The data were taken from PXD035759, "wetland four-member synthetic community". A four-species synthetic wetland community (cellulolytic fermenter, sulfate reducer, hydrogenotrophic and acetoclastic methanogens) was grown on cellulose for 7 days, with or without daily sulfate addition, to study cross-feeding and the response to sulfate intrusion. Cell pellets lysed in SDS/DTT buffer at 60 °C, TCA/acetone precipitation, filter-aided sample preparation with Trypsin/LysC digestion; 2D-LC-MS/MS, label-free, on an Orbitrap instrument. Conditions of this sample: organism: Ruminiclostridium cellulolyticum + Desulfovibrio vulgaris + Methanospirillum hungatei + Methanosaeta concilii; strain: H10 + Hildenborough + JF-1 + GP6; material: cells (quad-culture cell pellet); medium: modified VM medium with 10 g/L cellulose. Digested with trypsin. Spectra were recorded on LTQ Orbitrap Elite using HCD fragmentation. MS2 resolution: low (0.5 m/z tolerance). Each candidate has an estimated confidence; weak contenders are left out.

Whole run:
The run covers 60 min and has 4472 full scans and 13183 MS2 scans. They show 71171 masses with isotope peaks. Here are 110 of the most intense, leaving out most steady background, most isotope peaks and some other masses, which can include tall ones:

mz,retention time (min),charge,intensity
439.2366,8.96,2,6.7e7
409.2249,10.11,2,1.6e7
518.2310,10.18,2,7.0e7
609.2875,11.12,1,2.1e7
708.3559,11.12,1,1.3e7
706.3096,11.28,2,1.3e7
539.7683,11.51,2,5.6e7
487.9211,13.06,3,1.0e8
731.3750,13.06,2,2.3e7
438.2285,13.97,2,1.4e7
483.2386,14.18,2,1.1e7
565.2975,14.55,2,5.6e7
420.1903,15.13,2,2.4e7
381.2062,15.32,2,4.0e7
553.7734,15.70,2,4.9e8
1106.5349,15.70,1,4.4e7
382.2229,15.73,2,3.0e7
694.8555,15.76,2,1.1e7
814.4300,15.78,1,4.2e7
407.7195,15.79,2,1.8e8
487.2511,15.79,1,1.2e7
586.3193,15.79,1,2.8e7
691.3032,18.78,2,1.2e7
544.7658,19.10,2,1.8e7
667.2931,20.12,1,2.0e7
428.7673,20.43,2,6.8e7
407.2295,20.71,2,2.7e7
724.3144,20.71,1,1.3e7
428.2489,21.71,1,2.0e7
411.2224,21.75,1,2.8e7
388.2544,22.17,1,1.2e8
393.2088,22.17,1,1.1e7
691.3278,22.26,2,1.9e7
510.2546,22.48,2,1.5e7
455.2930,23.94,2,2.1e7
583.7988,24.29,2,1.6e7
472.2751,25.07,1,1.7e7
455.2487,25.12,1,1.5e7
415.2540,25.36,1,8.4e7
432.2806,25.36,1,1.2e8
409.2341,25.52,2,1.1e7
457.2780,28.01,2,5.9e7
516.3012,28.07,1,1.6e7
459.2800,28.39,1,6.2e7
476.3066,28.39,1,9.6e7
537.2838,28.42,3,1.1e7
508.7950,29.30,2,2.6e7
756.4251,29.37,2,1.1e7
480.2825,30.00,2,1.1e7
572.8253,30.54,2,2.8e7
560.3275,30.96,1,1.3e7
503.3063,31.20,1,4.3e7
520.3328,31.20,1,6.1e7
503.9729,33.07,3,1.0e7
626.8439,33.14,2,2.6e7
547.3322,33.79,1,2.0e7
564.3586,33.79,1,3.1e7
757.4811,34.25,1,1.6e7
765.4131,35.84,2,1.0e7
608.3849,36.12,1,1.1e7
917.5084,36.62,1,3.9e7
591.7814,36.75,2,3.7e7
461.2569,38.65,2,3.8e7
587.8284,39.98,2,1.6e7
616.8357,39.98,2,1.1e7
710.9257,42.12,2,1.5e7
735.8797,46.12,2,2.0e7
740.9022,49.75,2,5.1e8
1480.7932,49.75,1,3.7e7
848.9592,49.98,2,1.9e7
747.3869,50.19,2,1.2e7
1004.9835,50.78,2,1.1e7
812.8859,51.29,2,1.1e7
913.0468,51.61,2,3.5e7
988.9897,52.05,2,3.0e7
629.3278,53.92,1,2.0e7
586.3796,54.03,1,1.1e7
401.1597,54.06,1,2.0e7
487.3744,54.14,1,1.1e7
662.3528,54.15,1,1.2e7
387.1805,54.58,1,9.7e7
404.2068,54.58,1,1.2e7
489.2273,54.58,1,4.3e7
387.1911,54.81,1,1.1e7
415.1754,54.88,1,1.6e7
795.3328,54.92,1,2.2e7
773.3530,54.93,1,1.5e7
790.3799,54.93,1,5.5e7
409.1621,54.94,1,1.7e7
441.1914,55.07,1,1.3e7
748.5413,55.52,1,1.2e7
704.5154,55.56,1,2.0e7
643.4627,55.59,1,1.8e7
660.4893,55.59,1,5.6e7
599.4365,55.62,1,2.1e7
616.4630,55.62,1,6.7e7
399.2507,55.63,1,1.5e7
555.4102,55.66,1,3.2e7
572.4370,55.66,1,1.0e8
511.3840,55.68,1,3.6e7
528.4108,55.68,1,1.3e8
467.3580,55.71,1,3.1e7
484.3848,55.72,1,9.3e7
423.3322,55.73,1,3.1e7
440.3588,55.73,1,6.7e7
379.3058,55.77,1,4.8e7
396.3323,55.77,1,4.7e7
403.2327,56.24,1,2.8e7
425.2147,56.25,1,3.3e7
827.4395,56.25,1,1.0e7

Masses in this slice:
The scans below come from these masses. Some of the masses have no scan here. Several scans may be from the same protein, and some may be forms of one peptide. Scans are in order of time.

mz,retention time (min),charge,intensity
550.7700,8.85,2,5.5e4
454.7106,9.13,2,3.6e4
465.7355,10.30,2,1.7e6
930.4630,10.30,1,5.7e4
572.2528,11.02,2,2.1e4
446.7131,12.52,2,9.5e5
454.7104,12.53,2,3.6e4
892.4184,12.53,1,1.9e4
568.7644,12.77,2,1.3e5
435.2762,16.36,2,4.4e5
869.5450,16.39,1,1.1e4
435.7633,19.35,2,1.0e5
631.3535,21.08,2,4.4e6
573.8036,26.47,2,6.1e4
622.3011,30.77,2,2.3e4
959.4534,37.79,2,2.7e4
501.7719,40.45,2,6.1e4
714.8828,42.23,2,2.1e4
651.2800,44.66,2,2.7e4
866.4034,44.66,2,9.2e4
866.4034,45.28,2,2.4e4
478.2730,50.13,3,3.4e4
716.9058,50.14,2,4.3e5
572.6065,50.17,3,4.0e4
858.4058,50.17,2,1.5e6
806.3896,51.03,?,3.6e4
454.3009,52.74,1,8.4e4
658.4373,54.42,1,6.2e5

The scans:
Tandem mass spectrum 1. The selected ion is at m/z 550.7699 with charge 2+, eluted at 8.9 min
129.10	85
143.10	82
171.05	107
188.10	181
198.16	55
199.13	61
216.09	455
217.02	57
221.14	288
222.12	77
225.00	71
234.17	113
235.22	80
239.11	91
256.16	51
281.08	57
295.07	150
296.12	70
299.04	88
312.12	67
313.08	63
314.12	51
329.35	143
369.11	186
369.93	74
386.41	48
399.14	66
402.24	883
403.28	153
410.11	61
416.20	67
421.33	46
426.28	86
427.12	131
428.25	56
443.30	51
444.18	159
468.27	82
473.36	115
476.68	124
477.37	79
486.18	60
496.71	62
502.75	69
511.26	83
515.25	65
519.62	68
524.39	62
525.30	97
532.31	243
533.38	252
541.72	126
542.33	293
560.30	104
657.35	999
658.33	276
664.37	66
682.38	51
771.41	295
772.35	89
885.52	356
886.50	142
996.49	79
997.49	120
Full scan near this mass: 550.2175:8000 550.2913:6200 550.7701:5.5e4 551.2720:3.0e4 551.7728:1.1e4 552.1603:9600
Fragment annotation: y(7) = 657.35 | y(4) = 402.24 | b(2) = 216.09 | y(9) = 885.52 | y(8) = 771.41 | y(7) 13C = 658.33 | a(2) = 188.10 | b(4) = 444.18 | y(4) 13C = 403.28 | y(7)²⁺ = 329.35 | y(9) 13C = 886.50 | b(4)-NH3 = 427.12 | prec-H2O²⁺ = 541.72 | y(5) = 473.36 | y(6) = 560.30 | y(8) 13C = 772.35 | b(4)-H2O = 426.28 | y(1)-H2O = 129.10 | a(4) = 416.20 | b(3)-H2O = 312.12 | b(2)-NH3 = 199.13 | b(2)-H2O = 198.16 | b(7)-NH3 = 682.38 | y(9)²⁺ = 443.30 | y(8)²⁺ = 386.41
Best candidate: NTNNPSAPGTK
Confidence: very high
Protein: Aspartokinase (Ccel_0528, B8I6L8)

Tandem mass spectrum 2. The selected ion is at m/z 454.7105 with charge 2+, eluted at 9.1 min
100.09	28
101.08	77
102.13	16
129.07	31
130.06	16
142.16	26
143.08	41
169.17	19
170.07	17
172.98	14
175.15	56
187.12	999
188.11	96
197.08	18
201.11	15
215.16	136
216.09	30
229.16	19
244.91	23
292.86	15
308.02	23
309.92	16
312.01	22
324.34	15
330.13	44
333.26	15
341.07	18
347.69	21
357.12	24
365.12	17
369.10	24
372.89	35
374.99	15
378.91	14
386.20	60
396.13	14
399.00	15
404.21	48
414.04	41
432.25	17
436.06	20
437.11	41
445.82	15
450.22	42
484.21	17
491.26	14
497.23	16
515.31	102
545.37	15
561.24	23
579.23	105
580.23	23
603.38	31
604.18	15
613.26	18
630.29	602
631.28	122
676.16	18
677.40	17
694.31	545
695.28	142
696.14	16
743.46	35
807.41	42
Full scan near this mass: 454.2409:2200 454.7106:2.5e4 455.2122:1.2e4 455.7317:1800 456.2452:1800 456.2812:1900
Fragment annotation: a(2) = 187.12 | y(5) = 694.31 | y(5) 13C = 695.28 | b(2) = 215.16 | y(4) = 579.23 | y(1) = 175.15 | y(6)²⁺ = 404.21 | b(3) = 330.13 | y(6) = 807.41 | y(3) = 450.22 | y(4) 13C = 580.23 | y(4)-H2O = 561.24 | y(5)²⁺ = 347.69
Best candidate: TLDEQM(ox)R
Confidence: very high
Protein: Uncharacterized protein (Ccel_1342, B8I198)

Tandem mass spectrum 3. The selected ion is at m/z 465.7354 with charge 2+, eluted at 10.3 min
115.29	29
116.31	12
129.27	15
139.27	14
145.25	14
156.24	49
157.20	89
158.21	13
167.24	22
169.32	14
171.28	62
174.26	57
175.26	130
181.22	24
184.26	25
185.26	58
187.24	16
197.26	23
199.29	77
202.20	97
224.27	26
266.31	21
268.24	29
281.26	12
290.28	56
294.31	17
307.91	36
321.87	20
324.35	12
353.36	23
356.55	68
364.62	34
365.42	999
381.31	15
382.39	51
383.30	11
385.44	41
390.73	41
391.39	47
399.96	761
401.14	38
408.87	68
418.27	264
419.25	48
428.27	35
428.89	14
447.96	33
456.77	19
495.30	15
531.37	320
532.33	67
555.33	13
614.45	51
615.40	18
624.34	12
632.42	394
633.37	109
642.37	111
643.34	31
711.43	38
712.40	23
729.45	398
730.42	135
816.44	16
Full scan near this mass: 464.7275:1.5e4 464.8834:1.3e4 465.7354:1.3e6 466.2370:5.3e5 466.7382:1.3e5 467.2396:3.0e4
Fragment annotation: y(6)²⁺ = 365.42 | y(7)-H2O²⁺ = 399.96 | y(6) = 729.45 | y(5) = 632.42 | y(4) = 531.37 | y(3) = 418.27 | y(6) 13C = 730.42 | y(1) = 175.26 | y(5) 13C = 633.37 | b(3) = 202.20 | y(1)-H2O = 157.20 | y(7)²⁺ = 408.87 | y(4) 13C = 532.33 | a(3) = 174.26 | y(2) = 290.28 | y(5)-H2O = 614.45 | b(5)-H2O = 382.39 | y(3) 13C = 419.25 | y(6)-H2O = 711.43 | b(3)-H2O = 184.26 | y(4)²⁺ = 266.31 | b(5)-H2O 13C = 383.30
Best candidate: GGSPTIQDR
Confidence: very high
Protein: ATP-dependent 6-phosphofructokinase (pfkA, B8I6U8)

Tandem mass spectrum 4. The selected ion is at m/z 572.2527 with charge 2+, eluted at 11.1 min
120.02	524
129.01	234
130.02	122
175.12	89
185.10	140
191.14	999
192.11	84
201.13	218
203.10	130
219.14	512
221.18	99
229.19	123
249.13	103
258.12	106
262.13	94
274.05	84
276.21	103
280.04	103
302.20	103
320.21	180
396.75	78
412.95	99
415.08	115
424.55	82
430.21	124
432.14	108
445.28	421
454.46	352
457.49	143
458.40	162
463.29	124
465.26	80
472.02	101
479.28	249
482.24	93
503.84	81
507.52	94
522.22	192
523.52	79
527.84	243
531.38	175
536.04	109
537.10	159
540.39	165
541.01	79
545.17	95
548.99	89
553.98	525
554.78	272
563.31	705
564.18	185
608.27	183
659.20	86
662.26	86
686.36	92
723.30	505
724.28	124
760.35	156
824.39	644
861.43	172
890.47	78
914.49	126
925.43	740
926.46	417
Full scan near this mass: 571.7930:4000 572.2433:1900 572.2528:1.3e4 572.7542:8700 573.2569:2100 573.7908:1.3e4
Fragment annotation: a(2) = 191.14 | y(8) = 925.43 | prec-H2O²⁺ = 563.31 | y(7) = 824.39 | immonium F = 120.02 | b(2) = 219.14 | y(6) = 723.30 | y(8) 13C = 926.46 | y(4) = 479.28 | b(2)-H2O = 201.13 | y(5) = 608.27 | b(3) = 320.21 | y(8)²⁺ = 463.29 | y(6) 13C = 724.28 | b(3)-H2O = 302.20 | y(7)²⁺ = 412.95
Best candidate: AFTTDEGM(ox)QK
Confidence: very high
Protein: ATP-dependent 6-phosphofructokinase (pfkA, B8I6U8)

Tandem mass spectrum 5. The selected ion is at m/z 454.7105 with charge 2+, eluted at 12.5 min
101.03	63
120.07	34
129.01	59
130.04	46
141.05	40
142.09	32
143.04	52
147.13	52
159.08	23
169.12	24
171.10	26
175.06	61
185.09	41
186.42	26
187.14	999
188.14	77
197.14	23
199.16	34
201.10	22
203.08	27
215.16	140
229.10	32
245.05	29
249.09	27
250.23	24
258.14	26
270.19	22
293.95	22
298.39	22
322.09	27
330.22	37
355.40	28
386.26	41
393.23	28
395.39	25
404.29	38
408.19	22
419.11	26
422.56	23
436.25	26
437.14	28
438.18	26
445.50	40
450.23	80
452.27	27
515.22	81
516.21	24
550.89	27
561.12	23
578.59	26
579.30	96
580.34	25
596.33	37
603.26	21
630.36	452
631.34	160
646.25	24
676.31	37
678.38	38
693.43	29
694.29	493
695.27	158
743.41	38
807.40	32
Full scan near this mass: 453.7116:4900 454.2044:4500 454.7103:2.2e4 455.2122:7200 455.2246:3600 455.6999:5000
The same precursor as scan 2, but 3 min later. Shared peaks include that scan's b(2), b(3), y(1), y(3), y(4), y(5) and y(6).
Fragment annotation: a(2) = 187.14 | y(5) = 694.29 | y(5) 13C = 695.27 | b(2) = 215.16 | y(4) = 579.30 | y(3) = 450.23 | y(1) = 175.06 | y(5)-H2O = 676.31 | b(3) = 330.22 | y(6) = 807.40 | y(2) = 322.09 | y(4) 13C = 580.34 | b(2)-H2O = 197.14
Best candidate: TLDEQM(ox)R
Confidence: very high
Protein: Uncharacterized protein (Ccel_1342, B8I198)

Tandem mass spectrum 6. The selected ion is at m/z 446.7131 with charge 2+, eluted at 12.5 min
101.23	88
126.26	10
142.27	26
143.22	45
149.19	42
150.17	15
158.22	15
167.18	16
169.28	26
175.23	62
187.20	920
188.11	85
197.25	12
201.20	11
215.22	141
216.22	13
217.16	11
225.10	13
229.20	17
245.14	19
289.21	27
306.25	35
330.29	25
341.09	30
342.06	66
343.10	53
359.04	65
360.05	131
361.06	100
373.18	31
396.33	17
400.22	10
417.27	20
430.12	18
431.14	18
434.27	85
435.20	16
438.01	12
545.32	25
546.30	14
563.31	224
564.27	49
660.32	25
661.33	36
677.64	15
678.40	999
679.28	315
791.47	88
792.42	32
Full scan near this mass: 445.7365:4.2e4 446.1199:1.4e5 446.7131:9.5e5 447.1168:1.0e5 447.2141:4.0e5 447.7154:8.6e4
Relative to scan 2, the neutral mass is about 15.99 Da lighter. The peaks in common include that scan's b(2), b(3) and y(1). Moved by the same mass: scan 2's y(3) to 434.27, y(4) to 563.31, y(5) to 678.40, y(6) to 791.47.
Fragment annotation: y(5) = 678.40 | a(2) = 187.20 | y(5) 13C = 679.28 | y(4) = 563.31 | b(2) = 215.22 | y(6) = 791.47 | y(3) = 434.27 | y(1) = 175.23 | y(4) 13C = 564.27 | y(5)-NH3 = 661.33 | y(2) = 306.25 | y(6) 13C = 792.42 | y(2)-NH3 = 289.21 | b(3) = 330.29 | y(4)-H2O = 545.32 | y(5)-H2O = 660.32 | y(3)-NH3 = 417.27 | y(3) 13C = 435.20
Best candidate: TLDEQMR
Confidence: very high
Protein: Uncharacterized protein (Ccel_1342, B8I198)

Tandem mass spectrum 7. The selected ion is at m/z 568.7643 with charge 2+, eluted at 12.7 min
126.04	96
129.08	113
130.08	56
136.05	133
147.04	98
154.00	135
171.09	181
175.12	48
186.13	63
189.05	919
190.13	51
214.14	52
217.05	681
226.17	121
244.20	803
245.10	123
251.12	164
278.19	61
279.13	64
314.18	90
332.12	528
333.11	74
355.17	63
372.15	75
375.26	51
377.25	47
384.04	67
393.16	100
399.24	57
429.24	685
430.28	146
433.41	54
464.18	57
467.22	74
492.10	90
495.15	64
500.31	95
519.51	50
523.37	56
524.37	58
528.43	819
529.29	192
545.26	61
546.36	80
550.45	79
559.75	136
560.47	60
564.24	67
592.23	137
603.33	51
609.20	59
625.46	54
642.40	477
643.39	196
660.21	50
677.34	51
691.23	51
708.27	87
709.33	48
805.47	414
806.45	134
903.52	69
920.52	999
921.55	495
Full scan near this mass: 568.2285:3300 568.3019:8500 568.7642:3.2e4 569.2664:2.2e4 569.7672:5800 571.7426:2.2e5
Fragment annotation: y(8) = 920.52 | a(2) = 189.05 | y(5) = 528.43 | y(2) = 244.20 | y(4) = 429.24 | b(2) = 217.05 | b(3) = 332.12 | y(8) 13C = 921.55 | y(6) = 642.40 | y(7) = 805.47 | y(6) 13C = 643.39 | y(5) 13C = 529.29 | y(4) 13C = 430.28 | b(5)-NH3 = 592.23 | prec-H2O²⁺ = 559.75 | y(7) 13C = 806.45 | immonium Y = 136.05 | y(2)-H2O = 226.17 | y(1)-H2O = 129.08 | y(1) = 147.04 | b(3)-H2O = 314.18 | b(6) = 708.27 | y(3) = 372.15 | a(4) = 467.22 | y(8)-NH3 = 903.52 | b(4) = 495.15 | y(3)-NH3 = 355.17 | b(5) = 609.20 | y(6)-NH3 = 625.46 | b(6)-NH3 = 691.23 | b(6) 13C = 709.33
Best candidate: SEDYNVGQPK
Confidence: very high
Protein: DNA mismatch repair protein MutL (mutL, B8I2Q4)

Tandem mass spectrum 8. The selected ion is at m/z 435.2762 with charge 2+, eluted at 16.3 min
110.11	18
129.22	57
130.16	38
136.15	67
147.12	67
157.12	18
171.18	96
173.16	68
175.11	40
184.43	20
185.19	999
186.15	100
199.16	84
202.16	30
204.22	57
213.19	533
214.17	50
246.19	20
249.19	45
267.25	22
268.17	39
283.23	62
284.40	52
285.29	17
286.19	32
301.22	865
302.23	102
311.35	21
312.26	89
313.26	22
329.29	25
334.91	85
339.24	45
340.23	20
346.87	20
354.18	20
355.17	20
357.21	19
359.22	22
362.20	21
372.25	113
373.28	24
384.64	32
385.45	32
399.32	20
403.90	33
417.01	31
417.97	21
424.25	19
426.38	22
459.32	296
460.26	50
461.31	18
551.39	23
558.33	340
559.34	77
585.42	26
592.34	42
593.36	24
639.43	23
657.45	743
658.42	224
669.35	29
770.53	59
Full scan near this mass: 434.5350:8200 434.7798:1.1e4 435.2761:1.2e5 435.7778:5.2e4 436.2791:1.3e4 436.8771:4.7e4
Fragment annotation: a(2) = 185.19 | y(3) = 301.22 | y(7) = 657.45 | b(2) = 213.19 | y(6) = 558.33 | y(5) = 459.32 | y(7) 13C = 658.42 | y(4) = 372.25 | b(3) = 312.26 | y(6) 13C = 559.34 | y(1) = 147.12 | y(3)-H2O = 283.23 | y(8) = 770.53 | y(2) = 204.22 | y(1)-H2O = 129.22 | y(5) 13C = 460.26 | y(4) 13C = 373.28 | b(6)-H2O = 551.39 | y(7)-H2O = 639.43
Best candidate: VIVVSAPGK
Confidence: very high
Protein: Aspartokinase (Ccel_0528, B8I6L8)

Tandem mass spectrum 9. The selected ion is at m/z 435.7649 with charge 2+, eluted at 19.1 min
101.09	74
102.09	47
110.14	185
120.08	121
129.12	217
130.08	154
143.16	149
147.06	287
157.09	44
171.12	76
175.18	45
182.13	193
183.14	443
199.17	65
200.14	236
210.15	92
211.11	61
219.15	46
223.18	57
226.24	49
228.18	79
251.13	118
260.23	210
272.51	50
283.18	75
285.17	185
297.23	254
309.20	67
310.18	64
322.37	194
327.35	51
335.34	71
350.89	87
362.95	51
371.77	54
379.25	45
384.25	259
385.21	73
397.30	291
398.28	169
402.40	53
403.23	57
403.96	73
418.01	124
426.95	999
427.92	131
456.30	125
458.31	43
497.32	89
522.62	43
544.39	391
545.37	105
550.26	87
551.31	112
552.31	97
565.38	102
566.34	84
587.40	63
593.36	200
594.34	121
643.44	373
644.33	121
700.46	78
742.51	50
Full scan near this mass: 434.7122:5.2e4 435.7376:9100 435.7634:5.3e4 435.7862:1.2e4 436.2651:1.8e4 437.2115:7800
Fragment annotation: prec-H2O²⁺ = 426.95 | y(4) = 544.39 | y(5) = 643.44 | y(3) = 397.30 | y(1) = 147.06 | a(2) = 200.14 | y(1)-H2O = 129.12 | y(2) = 260.23 | b(5)-H2O = 593.36 | y(5)²⁺ = 322.37 | immonium H = 110.14 | b(4)-H2O = 456.30 | immonium F = 120.08 | y(5) 13C = 644.33 | y(4) 13C = 545.37 | b(2)-H2O = 210.15 | b(2) = 228.18 | a(1) = 101.09 | b(3)-H2O = 309.20 | y(6)²⁺ = 371.77 | b(3) = 327.35 | y(6) = 742.51 | y(3)-H2O = 379.25
Best candidate: QVVFHIK
Confidence: very high
Protein: Uncharacterized protein (Ccel_1342, B8I198)

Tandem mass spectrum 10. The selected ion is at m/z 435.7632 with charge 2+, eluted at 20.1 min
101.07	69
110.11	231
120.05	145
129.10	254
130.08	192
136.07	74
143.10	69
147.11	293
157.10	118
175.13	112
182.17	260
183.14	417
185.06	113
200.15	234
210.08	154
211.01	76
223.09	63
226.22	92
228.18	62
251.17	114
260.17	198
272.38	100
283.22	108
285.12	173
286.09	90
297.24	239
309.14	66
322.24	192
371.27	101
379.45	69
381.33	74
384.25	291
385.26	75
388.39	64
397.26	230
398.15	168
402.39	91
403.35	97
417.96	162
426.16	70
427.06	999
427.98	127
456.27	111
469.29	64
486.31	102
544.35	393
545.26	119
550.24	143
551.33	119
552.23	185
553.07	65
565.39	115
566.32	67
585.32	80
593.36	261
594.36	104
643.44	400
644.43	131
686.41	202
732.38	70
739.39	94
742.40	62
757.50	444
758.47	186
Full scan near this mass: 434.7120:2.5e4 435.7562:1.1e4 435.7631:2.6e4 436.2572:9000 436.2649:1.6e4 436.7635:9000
Same precursor as scan 9. Shared peaks include scan 9's b(2), y(1), y(2), y(3), y(4), y(5), y(5)²⁺ and y(6).
Fragment annotation: prec-H2O²⁺ = 427.06 | y(5) = 643.44 | y(4) = 544.35 | y(1) = 147.11 | b(5)-H2O = 593.36 | y(1)-H2O = 129.10 | a(2) = 200.15 | immonium H = 110.11 | y(3) = 397.26 | y(2) = 260.17 | y(5)²⁺ = 322.24 | b(2)-H2O = 210.08 | immonium F = 120.05 | y(5) 13C = 644.43 | y(4) 13C = 545.26 | b(4)-H2O = 456.27 | a(1) = 101.07 | b(3)-H2O = 309.14 | y(6) = 742.40 | b(2) = 228.18
Best candidate: QVVFHIK
Confidence: very high
Protein: Uncharacterized protein (Ccel_1342, B8I198)

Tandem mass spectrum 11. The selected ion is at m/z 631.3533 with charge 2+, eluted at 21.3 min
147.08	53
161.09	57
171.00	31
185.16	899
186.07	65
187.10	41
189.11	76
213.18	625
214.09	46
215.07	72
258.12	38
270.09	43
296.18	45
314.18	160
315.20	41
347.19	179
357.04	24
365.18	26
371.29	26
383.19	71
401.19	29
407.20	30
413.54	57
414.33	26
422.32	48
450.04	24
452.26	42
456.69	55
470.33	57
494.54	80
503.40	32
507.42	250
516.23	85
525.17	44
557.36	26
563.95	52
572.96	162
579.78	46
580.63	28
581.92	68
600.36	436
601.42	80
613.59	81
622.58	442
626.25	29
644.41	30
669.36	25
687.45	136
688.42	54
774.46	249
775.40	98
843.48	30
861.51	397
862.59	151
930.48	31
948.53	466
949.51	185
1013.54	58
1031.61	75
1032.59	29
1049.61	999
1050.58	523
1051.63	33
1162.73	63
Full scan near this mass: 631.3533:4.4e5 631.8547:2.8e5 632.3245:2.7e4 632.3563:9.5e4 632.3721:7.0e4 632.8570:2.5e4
Fragment annotation: y(11) = 1049.61 | a(2) = 185.16 | b(2) = 213.18 | y(11) 13C = 1050.58 | y(10) = 948.53 | prec-H2O²⁺ = 622.58 | y(6) = 600.36 | y(9) = 861.51 | y(8) = 774.46 | y(10) 13C = 949.51 | y(3) = 347.19 | y(12)-H2O²⁺ = 572.96 | b(3) = 314.18 | y(9) 13C = 862.59 | y(7) = 687.45 | y(8) 13C = 775.40 | y(11)-H2O²⁺ = 516.23 | y(6) 13C = 601.42 | y(11)-H2O = 1031.61 | b(4)-H2O = 383.19 | y(12)²⁺ = 581.92 | y(12) = 1162.73 | b(5)-H2O = 470.33 | y(7) 13C = 688.42 | y(1) = 147.08 | b(3)-H2O = 296.18 | y(5) = 503.40 | y(10)-H2O = 930.48 | y(9)-H2O = 843.48 | b(7)-H2O = 644.41 | b(4) = 401.19 | b(6)-H2O = 557.36 | y(7)-H2O = 669.36
Best candidate: VLTSSSSPGVSLK
Confidence: very high
Protein: Pyruvate flavodoxin/ferredoxin oxidoreductase domain protein (Ccel_0554, B8I6P4)

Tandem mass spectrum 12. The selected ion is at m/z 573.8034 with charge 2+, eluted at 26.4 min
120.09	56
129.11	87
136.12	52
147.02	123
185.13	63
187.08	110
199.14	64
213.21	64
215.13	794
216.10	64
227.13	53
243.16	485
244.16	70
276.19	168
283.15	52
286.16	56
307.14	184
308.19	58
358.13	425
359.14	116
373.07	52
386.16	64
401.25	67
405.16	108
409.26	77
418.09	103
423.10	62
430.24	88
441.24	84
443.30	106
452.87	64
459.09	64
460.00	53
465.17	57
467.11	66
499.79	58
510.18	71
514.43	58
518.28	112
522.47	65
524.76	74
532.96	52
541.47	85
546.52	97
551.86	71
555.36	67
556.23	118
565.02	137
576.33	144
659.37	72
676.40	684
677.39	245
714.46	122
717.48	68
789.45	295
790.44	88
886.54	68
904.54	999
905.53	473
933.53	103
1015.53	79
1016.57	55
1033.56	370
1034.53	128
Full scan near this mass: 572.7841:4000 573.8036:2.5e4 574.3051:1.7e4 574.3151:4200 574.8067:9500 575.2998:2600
Fragment annotation: y(8) = 904.54 | a(2) = 215.13 | y(6) = 676.40 | b(2) = 243.16 | y(8) 13C = 905.53 | b(3) = 358.13 | y(9) = 1033.56 | y(7) = 789.45 | y(6) 13C = 677.39 | y(2) = 276.19 | prec-H2O²⁺ = 565.02 | y(9) 13C = 1034.53 | a(7) = 714.46 | b(3) 13C = 359.14 | y(4) = 518.28 | y(3) = 405.16 | a(4) = 443.30 | y(7) 13C = 790.44 | y(9)-H2O = 1015.53 | y(6)-NH3 = 659.37 | y(8)-H2O = 886.54 | y(8)²⁺ = 452.87
Best candidate: IEDLTGIETR
Confidence: very high
Protein: ATP-dependent 6-phosphofructokinase (pfkA, B8I6U8)

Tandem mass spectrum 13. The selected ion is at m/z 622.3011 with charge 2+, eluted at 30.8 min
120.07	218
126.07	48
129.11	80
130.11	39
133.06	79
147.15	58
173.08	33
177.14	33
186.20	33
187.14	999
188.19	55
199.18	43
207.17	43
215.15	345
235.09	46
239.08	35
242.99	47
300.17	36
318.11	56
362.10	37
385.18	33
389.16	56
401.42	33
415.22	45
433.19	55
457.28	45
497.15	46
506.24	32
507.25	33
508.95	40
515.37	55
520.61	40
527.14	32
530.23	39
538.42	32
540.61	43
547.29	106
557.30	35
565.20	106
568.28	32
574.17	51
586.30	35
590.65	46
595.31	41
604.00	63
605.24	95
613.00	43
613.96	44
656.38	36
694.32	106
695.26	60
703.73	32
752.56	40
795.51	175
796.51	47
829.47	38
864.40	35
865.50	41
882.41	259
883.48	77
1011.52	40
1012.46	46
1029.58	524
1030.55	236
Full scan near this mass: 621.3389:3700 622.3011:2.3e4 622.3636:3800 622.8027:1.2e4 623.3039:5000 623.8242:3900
Fragment annotation: a(2) = 187.14 | y(9) = 1029.58 | b(2) = 215.15 | y(8) = 882.41 | y(9) 13C = 1030.55 | immonium F = 120.07 | y(7) = 795.51 | y(5) = 547.29 | y(6) = 694.32 | y(1)-H2O = 129.11 | y(8) 13C = 883.48 | y(6) 13C = 695.26 | y(1) = 147.15 | y(4) = 433.19 | y(7) 13C = 796.51 | y(4)-H2O = 415.22 | y(9)-H2O = 1011.52 | y(5)-NH3 = 530.23 | y(8)-H2O = 864.40 | y(2)-H2O = 186.20
Best candidate: TIFSTFNNDGK
Confidence: very high
Protein: Glucanase (Ccel_2621, B8I6V7)

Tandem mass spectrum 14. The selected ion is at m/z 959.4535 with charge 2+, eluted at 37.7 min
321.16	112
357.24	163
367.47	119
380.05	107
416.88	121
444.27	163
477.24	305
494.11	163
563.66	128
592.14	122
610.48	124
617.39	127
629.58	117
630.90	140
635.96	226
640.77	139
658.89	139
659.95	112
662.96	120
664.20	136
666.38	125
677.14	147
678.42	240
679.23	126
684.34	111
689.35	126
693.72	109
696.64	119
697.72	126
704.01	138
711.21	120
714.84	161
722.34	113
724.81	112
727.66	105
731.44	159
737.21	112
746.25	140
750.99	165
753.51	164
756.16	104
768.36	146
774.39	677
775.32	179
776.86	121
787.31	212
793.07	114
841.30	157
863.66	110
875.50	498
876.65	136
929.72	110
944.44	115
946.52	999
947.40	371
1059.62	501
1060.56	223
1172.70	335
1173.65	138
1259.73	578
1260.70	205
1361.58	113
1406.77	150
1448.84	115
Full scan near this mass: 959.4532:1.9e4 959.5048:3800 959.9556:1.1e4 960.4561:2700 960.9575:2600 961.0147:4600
Fragment annotation: y(10) = 946.52 | y(8) = 774.39 | y(13) = 1259.73 | y(11) = 1059.62 | y(9) = 875.50 | y(10) 13C = 947.40 | y(12) = 1172.70 | y(5) = 477.24 | y(11) 13C = 1060.56 | y(13) 13C = 1260.70 | y(8) 13C = 775.32 | y(14) = 1406.77 | b(6) = 746.25 | y(14)²⁺ = 704.01 | y(12) 13C = 1173.65 | y(9) 13C = 876.65 | a(8) = 944.44
Best candidate: YSM(ox)NFSLIATPAEGTSGR
Confidence: very high
Protein: Anaerobic ribonucleoside-triphosphate reductase (Ccel_0702, B8I7S4)

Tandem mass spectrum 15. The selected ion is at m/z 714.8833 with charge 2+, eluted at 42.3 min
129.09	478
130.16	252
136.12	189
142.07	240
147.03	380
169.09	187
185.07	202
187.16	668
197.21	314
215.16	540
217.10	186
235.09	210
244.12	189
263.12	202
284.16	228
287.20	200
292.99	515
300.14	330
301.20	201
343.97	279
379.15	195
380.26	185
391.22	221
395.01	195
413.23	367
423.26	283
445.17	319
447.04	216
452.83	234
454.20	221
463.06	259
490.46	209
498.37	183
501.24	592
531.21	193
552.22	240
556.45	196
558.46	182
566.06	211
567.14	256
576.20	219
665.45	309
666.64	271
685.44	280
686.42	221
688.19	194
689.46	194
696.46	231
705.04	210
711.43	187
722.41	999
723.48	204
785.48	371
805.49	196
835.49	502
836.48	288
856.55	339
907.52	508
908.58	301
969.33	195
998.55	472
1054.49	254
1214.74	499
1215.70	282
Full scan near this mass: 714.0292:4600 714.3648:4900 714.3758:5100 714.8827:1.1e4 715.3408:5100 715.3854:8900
Fragment annotation: y(6) = 722.41 | a(2) = 187.16 | b(2) = 215.16 | y(7) = 835.49 | y(10) = 1214.74 | y(1)-H2O = 129.09 | y(8) = 998.55 | y(1) = 147.03 | b(4)-H2O = 413.23 | b(2)-H2O = 197.21 | y(5) = 665.45 | y(7) 13C = 836.48 | y(3) = 423.26 | y(10) 13C = 1215.70 | y(4) = 552.22 | b(3)-H2O = 284.16 | b(5)-H2O = 576.20 | y(6) 13C = 723.48 | immonium Y = 136.12
Best candidate: ITSEYLGIEYIK
Confidence: very high
Protein: Uncharacterized protein (Ccel_1342, B8I198)

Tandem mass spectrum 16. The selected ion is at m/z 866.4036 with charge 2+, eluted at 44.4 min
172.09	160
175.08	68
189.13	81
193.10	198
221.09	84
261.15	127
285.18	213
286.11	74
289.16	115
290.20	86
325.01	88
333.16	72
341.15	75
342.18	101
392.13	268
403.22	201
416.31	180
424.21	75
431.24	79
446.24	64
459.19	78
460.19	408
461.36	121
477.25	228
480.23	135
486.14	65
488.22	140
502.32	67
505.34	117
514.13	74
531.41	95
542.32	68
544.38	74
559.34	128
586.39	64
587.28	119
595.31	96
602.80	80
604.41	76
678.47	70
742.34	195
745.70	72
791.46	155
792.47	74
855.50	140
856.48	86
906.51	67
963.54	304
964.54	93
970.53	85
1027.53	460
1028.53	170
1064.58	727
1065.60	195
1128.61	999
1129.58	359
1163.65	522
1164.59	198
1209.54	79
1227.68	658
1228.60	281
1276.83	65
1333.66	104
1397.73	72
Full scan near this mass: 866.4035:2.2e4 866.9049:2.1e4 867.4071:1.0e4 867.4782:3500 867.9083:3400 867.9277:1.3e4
Fragment annotation: y(10) = 1128.61 | y(11) = 1227.68 | y(9) = 1027.53 | y(10) 13C = 1129.58 | y(11) 13C = 1228.60 | b(4) = 392.13 | a(2) = 193.10 | y(6) = 742.34 | y(9) 13C = 1028.53 | b(5)-NH3 = 488.22 | y(7) = 855.50 | y(4) = 480.23 | b(6)-NH3 = 587.28 | b(5) = 505.34 | y(5) = 595.31 | y(7) 13C = 856.48 | y(8) = 970.53 | b(2) = 221.09 | y(11)-H2O = 1209.54 | b(6) = 604.41 | y(3) = 333.16 | y(13) = 1397.73 | y(1) = 175.08 | b(6)-H2O = 586.39
Best candidate: GYNGLVTGDIFDM(ox)SAR
Confidence: very high
Protein: ATP-dependent 6-phosphofructokinase (pfkA, B8I6U8)

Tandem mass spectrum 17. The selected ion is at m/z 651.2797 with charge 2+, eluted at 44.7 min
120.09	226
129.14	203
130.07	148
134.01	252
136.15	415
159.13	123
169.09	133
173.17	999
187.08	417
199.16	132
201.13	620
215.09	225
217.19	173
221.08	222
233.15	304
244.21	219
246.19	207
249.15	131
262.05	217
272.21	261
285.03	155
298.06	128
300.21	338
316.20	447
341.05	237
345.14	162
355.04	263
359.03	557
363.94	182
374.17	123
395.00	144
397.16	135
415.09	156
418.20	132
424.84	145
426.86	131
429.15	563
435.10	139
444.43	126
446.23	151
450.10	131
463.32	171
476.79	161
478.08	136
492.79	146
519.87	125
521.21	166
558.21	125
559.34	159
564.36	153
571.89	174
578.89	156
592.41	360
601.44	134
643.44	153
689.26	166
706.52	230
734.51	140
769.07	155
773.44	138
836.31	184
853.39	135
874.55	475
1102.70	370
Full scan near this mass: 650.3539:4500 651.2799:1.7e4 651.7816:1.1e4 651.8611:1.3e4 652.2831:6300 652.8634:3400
Fragment annotation: b(2) = 187.08 | immonium Y = 136.15 | b(5) = 592.41 | b(3) = 300.21 | y(2) = 233.15 | a(3) = 272.21 | y(1) = 134.01 | immonium F = 120.09 | b(7)-NH3 = 836.31 | b(4) = 463.32 | b(6)-NH3 = 689.26 | b(7) = 853.39 | b(2)-H2O = 169.09 | a(2) = 159.13
Best candidate: ADLYENFTDVD
Confidence: very high
Protein: Aspartokinase (Ccel_0528, B8I6L8)

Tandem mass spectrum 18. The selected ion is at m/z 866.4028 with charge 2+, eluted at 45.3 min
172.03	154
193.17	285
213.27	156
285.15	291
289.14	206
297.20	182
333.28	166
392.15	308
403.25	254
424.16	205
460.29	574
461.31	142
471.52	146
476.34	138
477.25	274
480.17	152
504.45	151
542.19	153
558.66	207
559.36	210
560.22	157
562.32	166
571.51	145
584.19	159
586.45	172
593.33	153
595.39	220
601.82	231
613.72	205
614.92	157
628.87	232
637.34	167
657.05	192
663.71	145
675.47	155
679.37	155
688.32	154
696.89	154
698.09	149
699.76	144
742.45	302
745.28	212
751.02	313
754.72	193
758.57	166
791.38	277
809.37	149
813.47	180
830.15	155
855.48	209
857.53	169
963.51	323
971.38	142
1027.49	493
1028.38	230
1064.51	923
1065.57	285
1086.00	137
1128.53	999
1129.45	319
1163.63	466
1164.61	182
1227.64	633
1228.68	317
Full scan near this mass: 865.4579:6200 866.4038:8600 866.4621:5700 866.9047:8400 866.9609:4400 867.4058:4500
The same precursor as scan 16. Recurring here: that scan's y(3), y(4), y(5), y(6), y(7), y(9), y(10) and y(11).
Fragment annotation: y(10) = 1128.53 | y(11) = 1227.64 | y(9) = 1027.49 | y(10) 13C = 1129.45 | y(11) 13C = 1228.68 | b(4) = 392.15 | y(6) = 742.45 | a(2) = 193.17 | y(9) 13C = 1028.38 | y(5) = 595.39 | y(7) = 855.48 | b(6)-H2O = 586.45 | prec-H2O²⁺ = 857.53 | y(3) = 333.28 | b(7)-NH3 = 688.32 | y(4) = 480.17
Best candidate: GYNGLVTGDIFDM(ox)SAR
Confidence: very high
Protein: ATP-dependent 6-phosphofructokinase (pfkA, B8I6U8)

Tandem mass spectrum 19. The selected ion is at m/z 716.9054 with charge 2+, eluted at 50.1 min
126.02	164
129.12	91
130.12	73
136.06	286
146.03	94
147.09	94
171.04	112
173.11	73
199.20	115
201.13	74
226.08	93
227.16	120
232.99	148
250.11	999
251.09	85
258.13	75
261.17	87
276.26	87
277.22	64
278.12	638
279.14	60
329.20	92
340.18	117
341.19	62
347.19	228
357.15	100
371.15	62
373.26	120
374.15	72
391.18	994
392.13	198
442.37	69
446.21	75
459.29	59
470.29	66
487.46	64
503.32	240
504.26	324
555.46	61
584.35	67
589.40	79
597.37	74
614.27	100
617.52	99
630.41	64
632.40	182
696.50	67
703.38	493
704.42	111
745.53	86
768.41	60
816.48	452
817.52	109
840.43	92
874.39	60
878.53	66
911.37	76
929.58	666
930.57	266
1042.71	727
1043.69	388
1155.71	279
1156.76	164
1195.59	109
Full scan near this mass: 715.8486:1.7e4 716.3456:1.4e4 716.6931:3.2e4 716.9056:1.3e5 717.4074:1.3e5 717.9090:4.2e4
Fragment annotation: a(2) = 250.11 | b(3) = 391.18 | y(10) = 1042.71 | y(9) = 929.58 | b(2) = 278.12 | y(7) = 703.38 | y(8) = 816.48 | y(10) 13C = 1043.69 | b(4) = 504.26 | immonium Y = 136.06 | y(11) = 1155.71 | b(8) = 930.57 | y(5) = 503.32 | y(3) = 347.19 | b(3) 13C = 392.13 | y(6) = 632.40 | y(11) 13C = 1156.76 | b(3)-H2O = 373.26 | y(7) 13C = 704.42 | y(8) 13C = 817.52 | y(6)-H2O = 614.27 | b(5) = 617.52 | y(1) = 147.09 | y(3)-H2O = 329.20 | y(1)-H2O = 129.12 | y(2) = 276.26 | b(2)-NH3 = 261.17 | a(5) = 589.40 | y(2)-H2O = 258.13 | y(4) = 446.21
Best candidate: NYIIILAEGVAEK
Confidence: very high
Protein: ATP-dependent 6-phosphofructokinase (pfkA, B8I6U8)

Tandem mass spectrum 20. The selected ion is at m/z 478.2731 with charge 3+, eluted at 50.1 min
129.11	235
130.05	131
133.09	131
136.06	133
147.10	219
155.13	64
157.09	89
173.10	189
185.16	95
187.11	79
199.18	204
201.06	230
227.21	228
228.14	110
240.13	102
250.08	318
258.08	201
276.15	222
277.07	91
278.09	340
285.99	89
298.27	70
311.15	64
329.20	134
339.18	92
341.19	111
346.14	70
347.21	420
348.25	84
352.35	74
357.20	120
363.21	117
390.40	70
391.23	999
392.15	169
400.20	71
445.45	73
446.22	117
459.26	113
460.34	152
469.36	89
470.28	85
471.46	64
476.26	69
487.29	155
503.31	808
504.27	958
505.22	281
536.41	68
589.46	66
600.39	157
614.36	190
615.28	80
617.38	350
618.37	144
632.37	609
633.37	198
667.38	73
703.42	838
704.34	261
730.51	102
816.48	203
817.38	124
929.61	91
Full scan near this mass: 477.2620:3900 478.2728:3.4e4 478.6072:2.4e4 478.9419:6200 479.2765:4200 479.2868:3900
Same neutral mass as scan 19, at another charge and at about the same time. Shared peaks include scan 19's y(2), y(3), y(4), y(5), y(6), y(7), y(8) and y(9).
Fragment annotation: b(3) = 391.23 | b(4) = 504.27 | y(7) = 703.42 | y(5) = 503.31 | y(6) = 632.37 | y(3) = 347.21 | b(5) = 617.38 | b(2) = 278.09 | a(2) = 250.08 | b(4) 13C = 505.22 | y(7) 13C = 704.34 | y(1)-H2O = 129.11 | y(2) = 276.15 | y(1) = 147.10 | y(8) = 816.48 | y(6) 13C = 633.37 | y(6)-H2O = 614.36 | b(3) 13C = 392.15 | b(5)-NH3 = 600.39 | b(4)-NH3 = 487.29 | b(5) 13C = 618.37 | y(3)-H2O = 329.20 | immonium Y = 136.06 | y(8) 13C = 817.38 | y(4) = 446.22 | a(3) = 363.21 | b(6) = 730.51 | y(9) = 929.61 | y(6)-H2O 13C = 615.28 | y(7)²⁺ = 352.35 | a(4) = 476.26 | a(5) = 589.46
Best candidate: NYIIILAEGVAEK
Confidence: very high
Protein: ATP-dependent 6-phosphofructokinase (pfkA, B8I6U8)

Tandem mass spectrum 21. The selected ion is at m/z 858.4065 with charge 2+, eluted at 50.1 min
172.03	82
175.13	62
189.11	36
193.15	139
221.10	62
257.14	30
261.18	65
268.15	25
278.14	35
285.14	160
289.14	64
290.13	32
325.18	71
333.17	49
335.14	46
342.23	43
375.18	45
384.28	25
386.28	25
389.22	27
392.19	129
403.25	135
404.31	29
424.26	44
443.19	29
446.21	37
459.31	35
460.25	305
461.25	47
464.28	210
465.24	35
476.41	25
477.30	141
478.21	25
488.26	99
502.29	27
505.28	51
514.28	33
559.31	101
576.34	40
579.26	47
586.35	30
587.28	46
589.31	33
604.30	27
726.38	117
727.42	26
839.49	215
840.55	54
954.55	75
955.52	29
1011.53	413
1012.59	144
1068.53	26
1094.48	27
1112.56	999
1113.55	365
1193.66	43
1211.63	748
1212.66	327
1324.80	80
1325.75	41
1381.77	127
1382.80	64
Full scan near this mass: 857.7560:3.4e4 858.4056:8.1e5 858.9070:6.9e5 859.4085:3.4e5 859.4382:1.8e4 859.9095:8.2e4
Compared with scan 18, the neutral mass is about 15.99 Da lighter. Recurring here: that scan's b(4) and y(3). Moved by the same mass: scan 18's y(4) to 464.28, y(5) to 579.26, y(6) to 726.38, y(7) to 839.49, y(9) to 1011.53.
Fragment annotation: y(10) = 1112.56 | y(11) = 1211.63 | y(9) = 1011.53 | y(10) 13C = 1113.55 | y(11) 13C = 1212.66 | y(7) = 839.49 | y(4) = 464.28 | y(9) 13C = 1012.59 | a(5) = 477.30 | a(2) = 193.15 | b(4) = 392.19 | y(13) = 1381.77 | y(6) = 726.38 | b(5)-NH3 = 488.26 | y(12) = 1324.80 | y(8) = 954.55 | y(13) 13C = 1382.80 | b(2) = 221.10 | y(1) = 175.13 | y(7) 13C = 840.55 | b(5) = 505.28 | y(3) = 333.17 | y(5) = 579.26 | b(3) = 335.14 | b(6)-NH3 = 587.28 | b(4)-NH3 = 375.18 | y(11)-H2O = 1193.66 | y(12) 13C = 1325.75 | a(6) = 576.34 | y(4)-H2O = 446.21 | y(4) 13C = 465.24 | b(6)-H2O = 586.35 | y(8) 13C = 955.52 | b(6) = 604.30 | y(10)-H2O = 1094.48 | y(6) 13C = 727.42
Best candidate: GYNGLVTGDIFDMSAR
Confidence: very high
Protein: ATP-dependent 6-phosphofructokinase (pfkA, B8I6U8)

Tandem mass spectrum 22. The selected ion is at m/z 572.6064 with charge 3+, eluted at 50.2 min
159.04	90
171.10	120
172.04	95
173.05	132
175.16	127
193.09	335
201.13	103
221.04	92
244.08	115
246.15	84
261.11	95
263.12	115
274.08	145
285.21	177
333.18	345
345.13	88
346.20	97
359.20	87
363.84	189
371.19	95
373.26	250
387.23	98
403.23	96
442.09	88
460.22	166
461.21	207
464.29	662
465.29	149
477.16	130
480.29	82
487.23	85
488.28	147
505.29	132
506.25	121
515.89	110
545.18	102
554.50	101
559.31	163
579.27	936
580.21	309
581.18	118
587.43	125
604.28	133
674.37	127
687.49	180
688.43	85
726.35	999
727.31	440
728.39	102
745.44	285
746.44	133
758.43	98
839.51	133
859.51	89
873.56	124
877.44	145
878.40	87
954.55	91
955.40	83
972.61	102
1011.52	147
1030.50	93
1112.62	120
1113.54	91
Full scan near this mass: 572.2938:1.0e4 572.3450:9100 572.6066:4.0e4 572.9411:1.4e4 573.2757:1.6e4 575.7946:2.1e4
Same neutral mass as scan 21, at another charge and at about the same time. The peaks in common include scan 21's y(3), y(4), y(5), y(6), y(7), y(8), y(9) and y(10).
Fragment annotation: y(6) = 726.35 | y(5) = 579.27 | y(4) = 464.29 | y(6) 13C = 727.31 | y(3) = 333.18 | a(2) = 193.09 | y(5) 13C = 580.21 | y(6)²⁺ = 363.84 | y(4) 13C = 465.29 | y(9) = 1011.52 | b(5)-NH3 = 488.28 | b(9) = 877.44 | b(6) = 604.28 | y(7) = 839.51 | b(5) = 505.29 | y(1) = 175.16 | y(10) = 1112.62 | b(2) = 221.04 | y(10) 13C = 1113.54 | y(8) = 954.55 | b(9) 13C = 878.40 | y(2) = 246.15
Best candidate: GYNGLVTGDIFDMSAR
Confidence: very high
Protein: ATP-dependent 6-phosphofructokinase (pfkA, B8I6U8)

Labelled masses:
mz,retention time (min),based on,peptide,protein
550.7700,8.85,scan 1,NTNNPSAPGTK,Aspartokinase (B8I6L8)
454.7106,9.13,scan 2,TLDEQM(ox)R,Uncharacterized protein (B8I198)
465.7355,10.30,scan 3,GGSPTIQDR,pfkA
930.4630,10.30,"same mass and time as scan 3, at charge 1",GGSPTIQDR,pfkA
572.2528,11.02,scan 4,AFTTDEGM(ox)QK,pfkA
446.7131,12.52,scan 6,TLDEQMR,Uncharacterized protein (B8I198)
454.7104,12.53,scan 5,TLDEQM(ox)R,Uncharacterized protein (B8I198)
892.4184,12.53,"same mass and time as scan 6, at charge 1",TLDEQMR,Uncharacterized protein (B8I198)
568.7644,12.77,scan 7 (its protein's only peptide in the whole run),SEDYNVGQPK,mutL (rests on one peptide)
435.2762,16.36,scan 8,VIVVSAPGK,Aspartokinase (B8I6L8)
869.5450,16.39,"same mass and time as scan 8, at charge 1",VIVVSAPGK,Aspartokinase (B8I6L8)
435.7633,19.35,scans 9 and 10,QVVFHIK,Uncharacterized protein (B8I198)
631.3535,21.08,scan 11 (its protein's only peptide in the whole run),VLTSSSSPGVSLK,Pyruvate flavodoxin/ferredoxin oxidoreductase domain protein (B8I6P4) (rests on one peptide)
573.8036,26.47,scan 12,IEDLTGIETR,pfkA
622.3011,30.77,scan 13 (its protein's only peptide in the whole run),TIFSTFNNDGK,Glucanase (B8I6V7) (rests on one peptide)
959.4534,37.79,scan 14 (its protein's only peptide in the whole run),YSM(ox)NFSLIATPAEGTSGR,Anaerobic ribonucleoside-triphosphate reductase (B8I7S4) (rests on one peptide)
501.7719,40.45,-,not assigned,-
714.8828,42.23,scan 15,ITSEYLGIEYIK,Uncharacterized protein (B8I198)
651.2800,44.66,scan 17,ADLYENFTDVD,Aspartokinase (B8I6L8)
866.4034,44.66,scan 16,GYNGLVTGDIFDM(ox)SAR,pfkA
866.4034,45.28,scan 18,GYNGLVTGDIFDM(ox)SAR,pfkA
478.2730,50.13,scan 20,NYIIILAEGVAEK,pfkA
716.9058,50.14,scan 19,NYIIILAEGVAEK,pfkA
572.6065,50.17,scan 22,GYNGLVTGDIFDMSAR,pfkA
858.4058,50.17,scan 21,GYNGLVTGDIFDMSAR,pfkA
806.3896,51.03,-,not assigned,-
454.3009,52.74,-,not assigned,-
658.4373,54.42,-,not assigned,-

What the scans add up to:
- Scans 1, 8 and 17: 3 peptides of Aspartokinase (Ccel_0528, B8I6L8). These scans cover residues 32-40, 212-222 and 276-286 of its 454 residues.
- Scans 2, 5, 6, 9, 10 and 15: 3 peptides of Uncharacterized protein (Ccel_1342, B8I198). These scans cover residues 22-28, 31-42 and 76-82 of its 103 residues.
- Scans 3, 4, 12, 16, 18, 19, 20, 21 and 22: 5 peptides of ATP-dependent 6-phosphofructokinase (pfkA, B8I6U8). These scans cover residues 43-58, 78-87, 219-231, 242-251 and 261-269 of its 327 residues.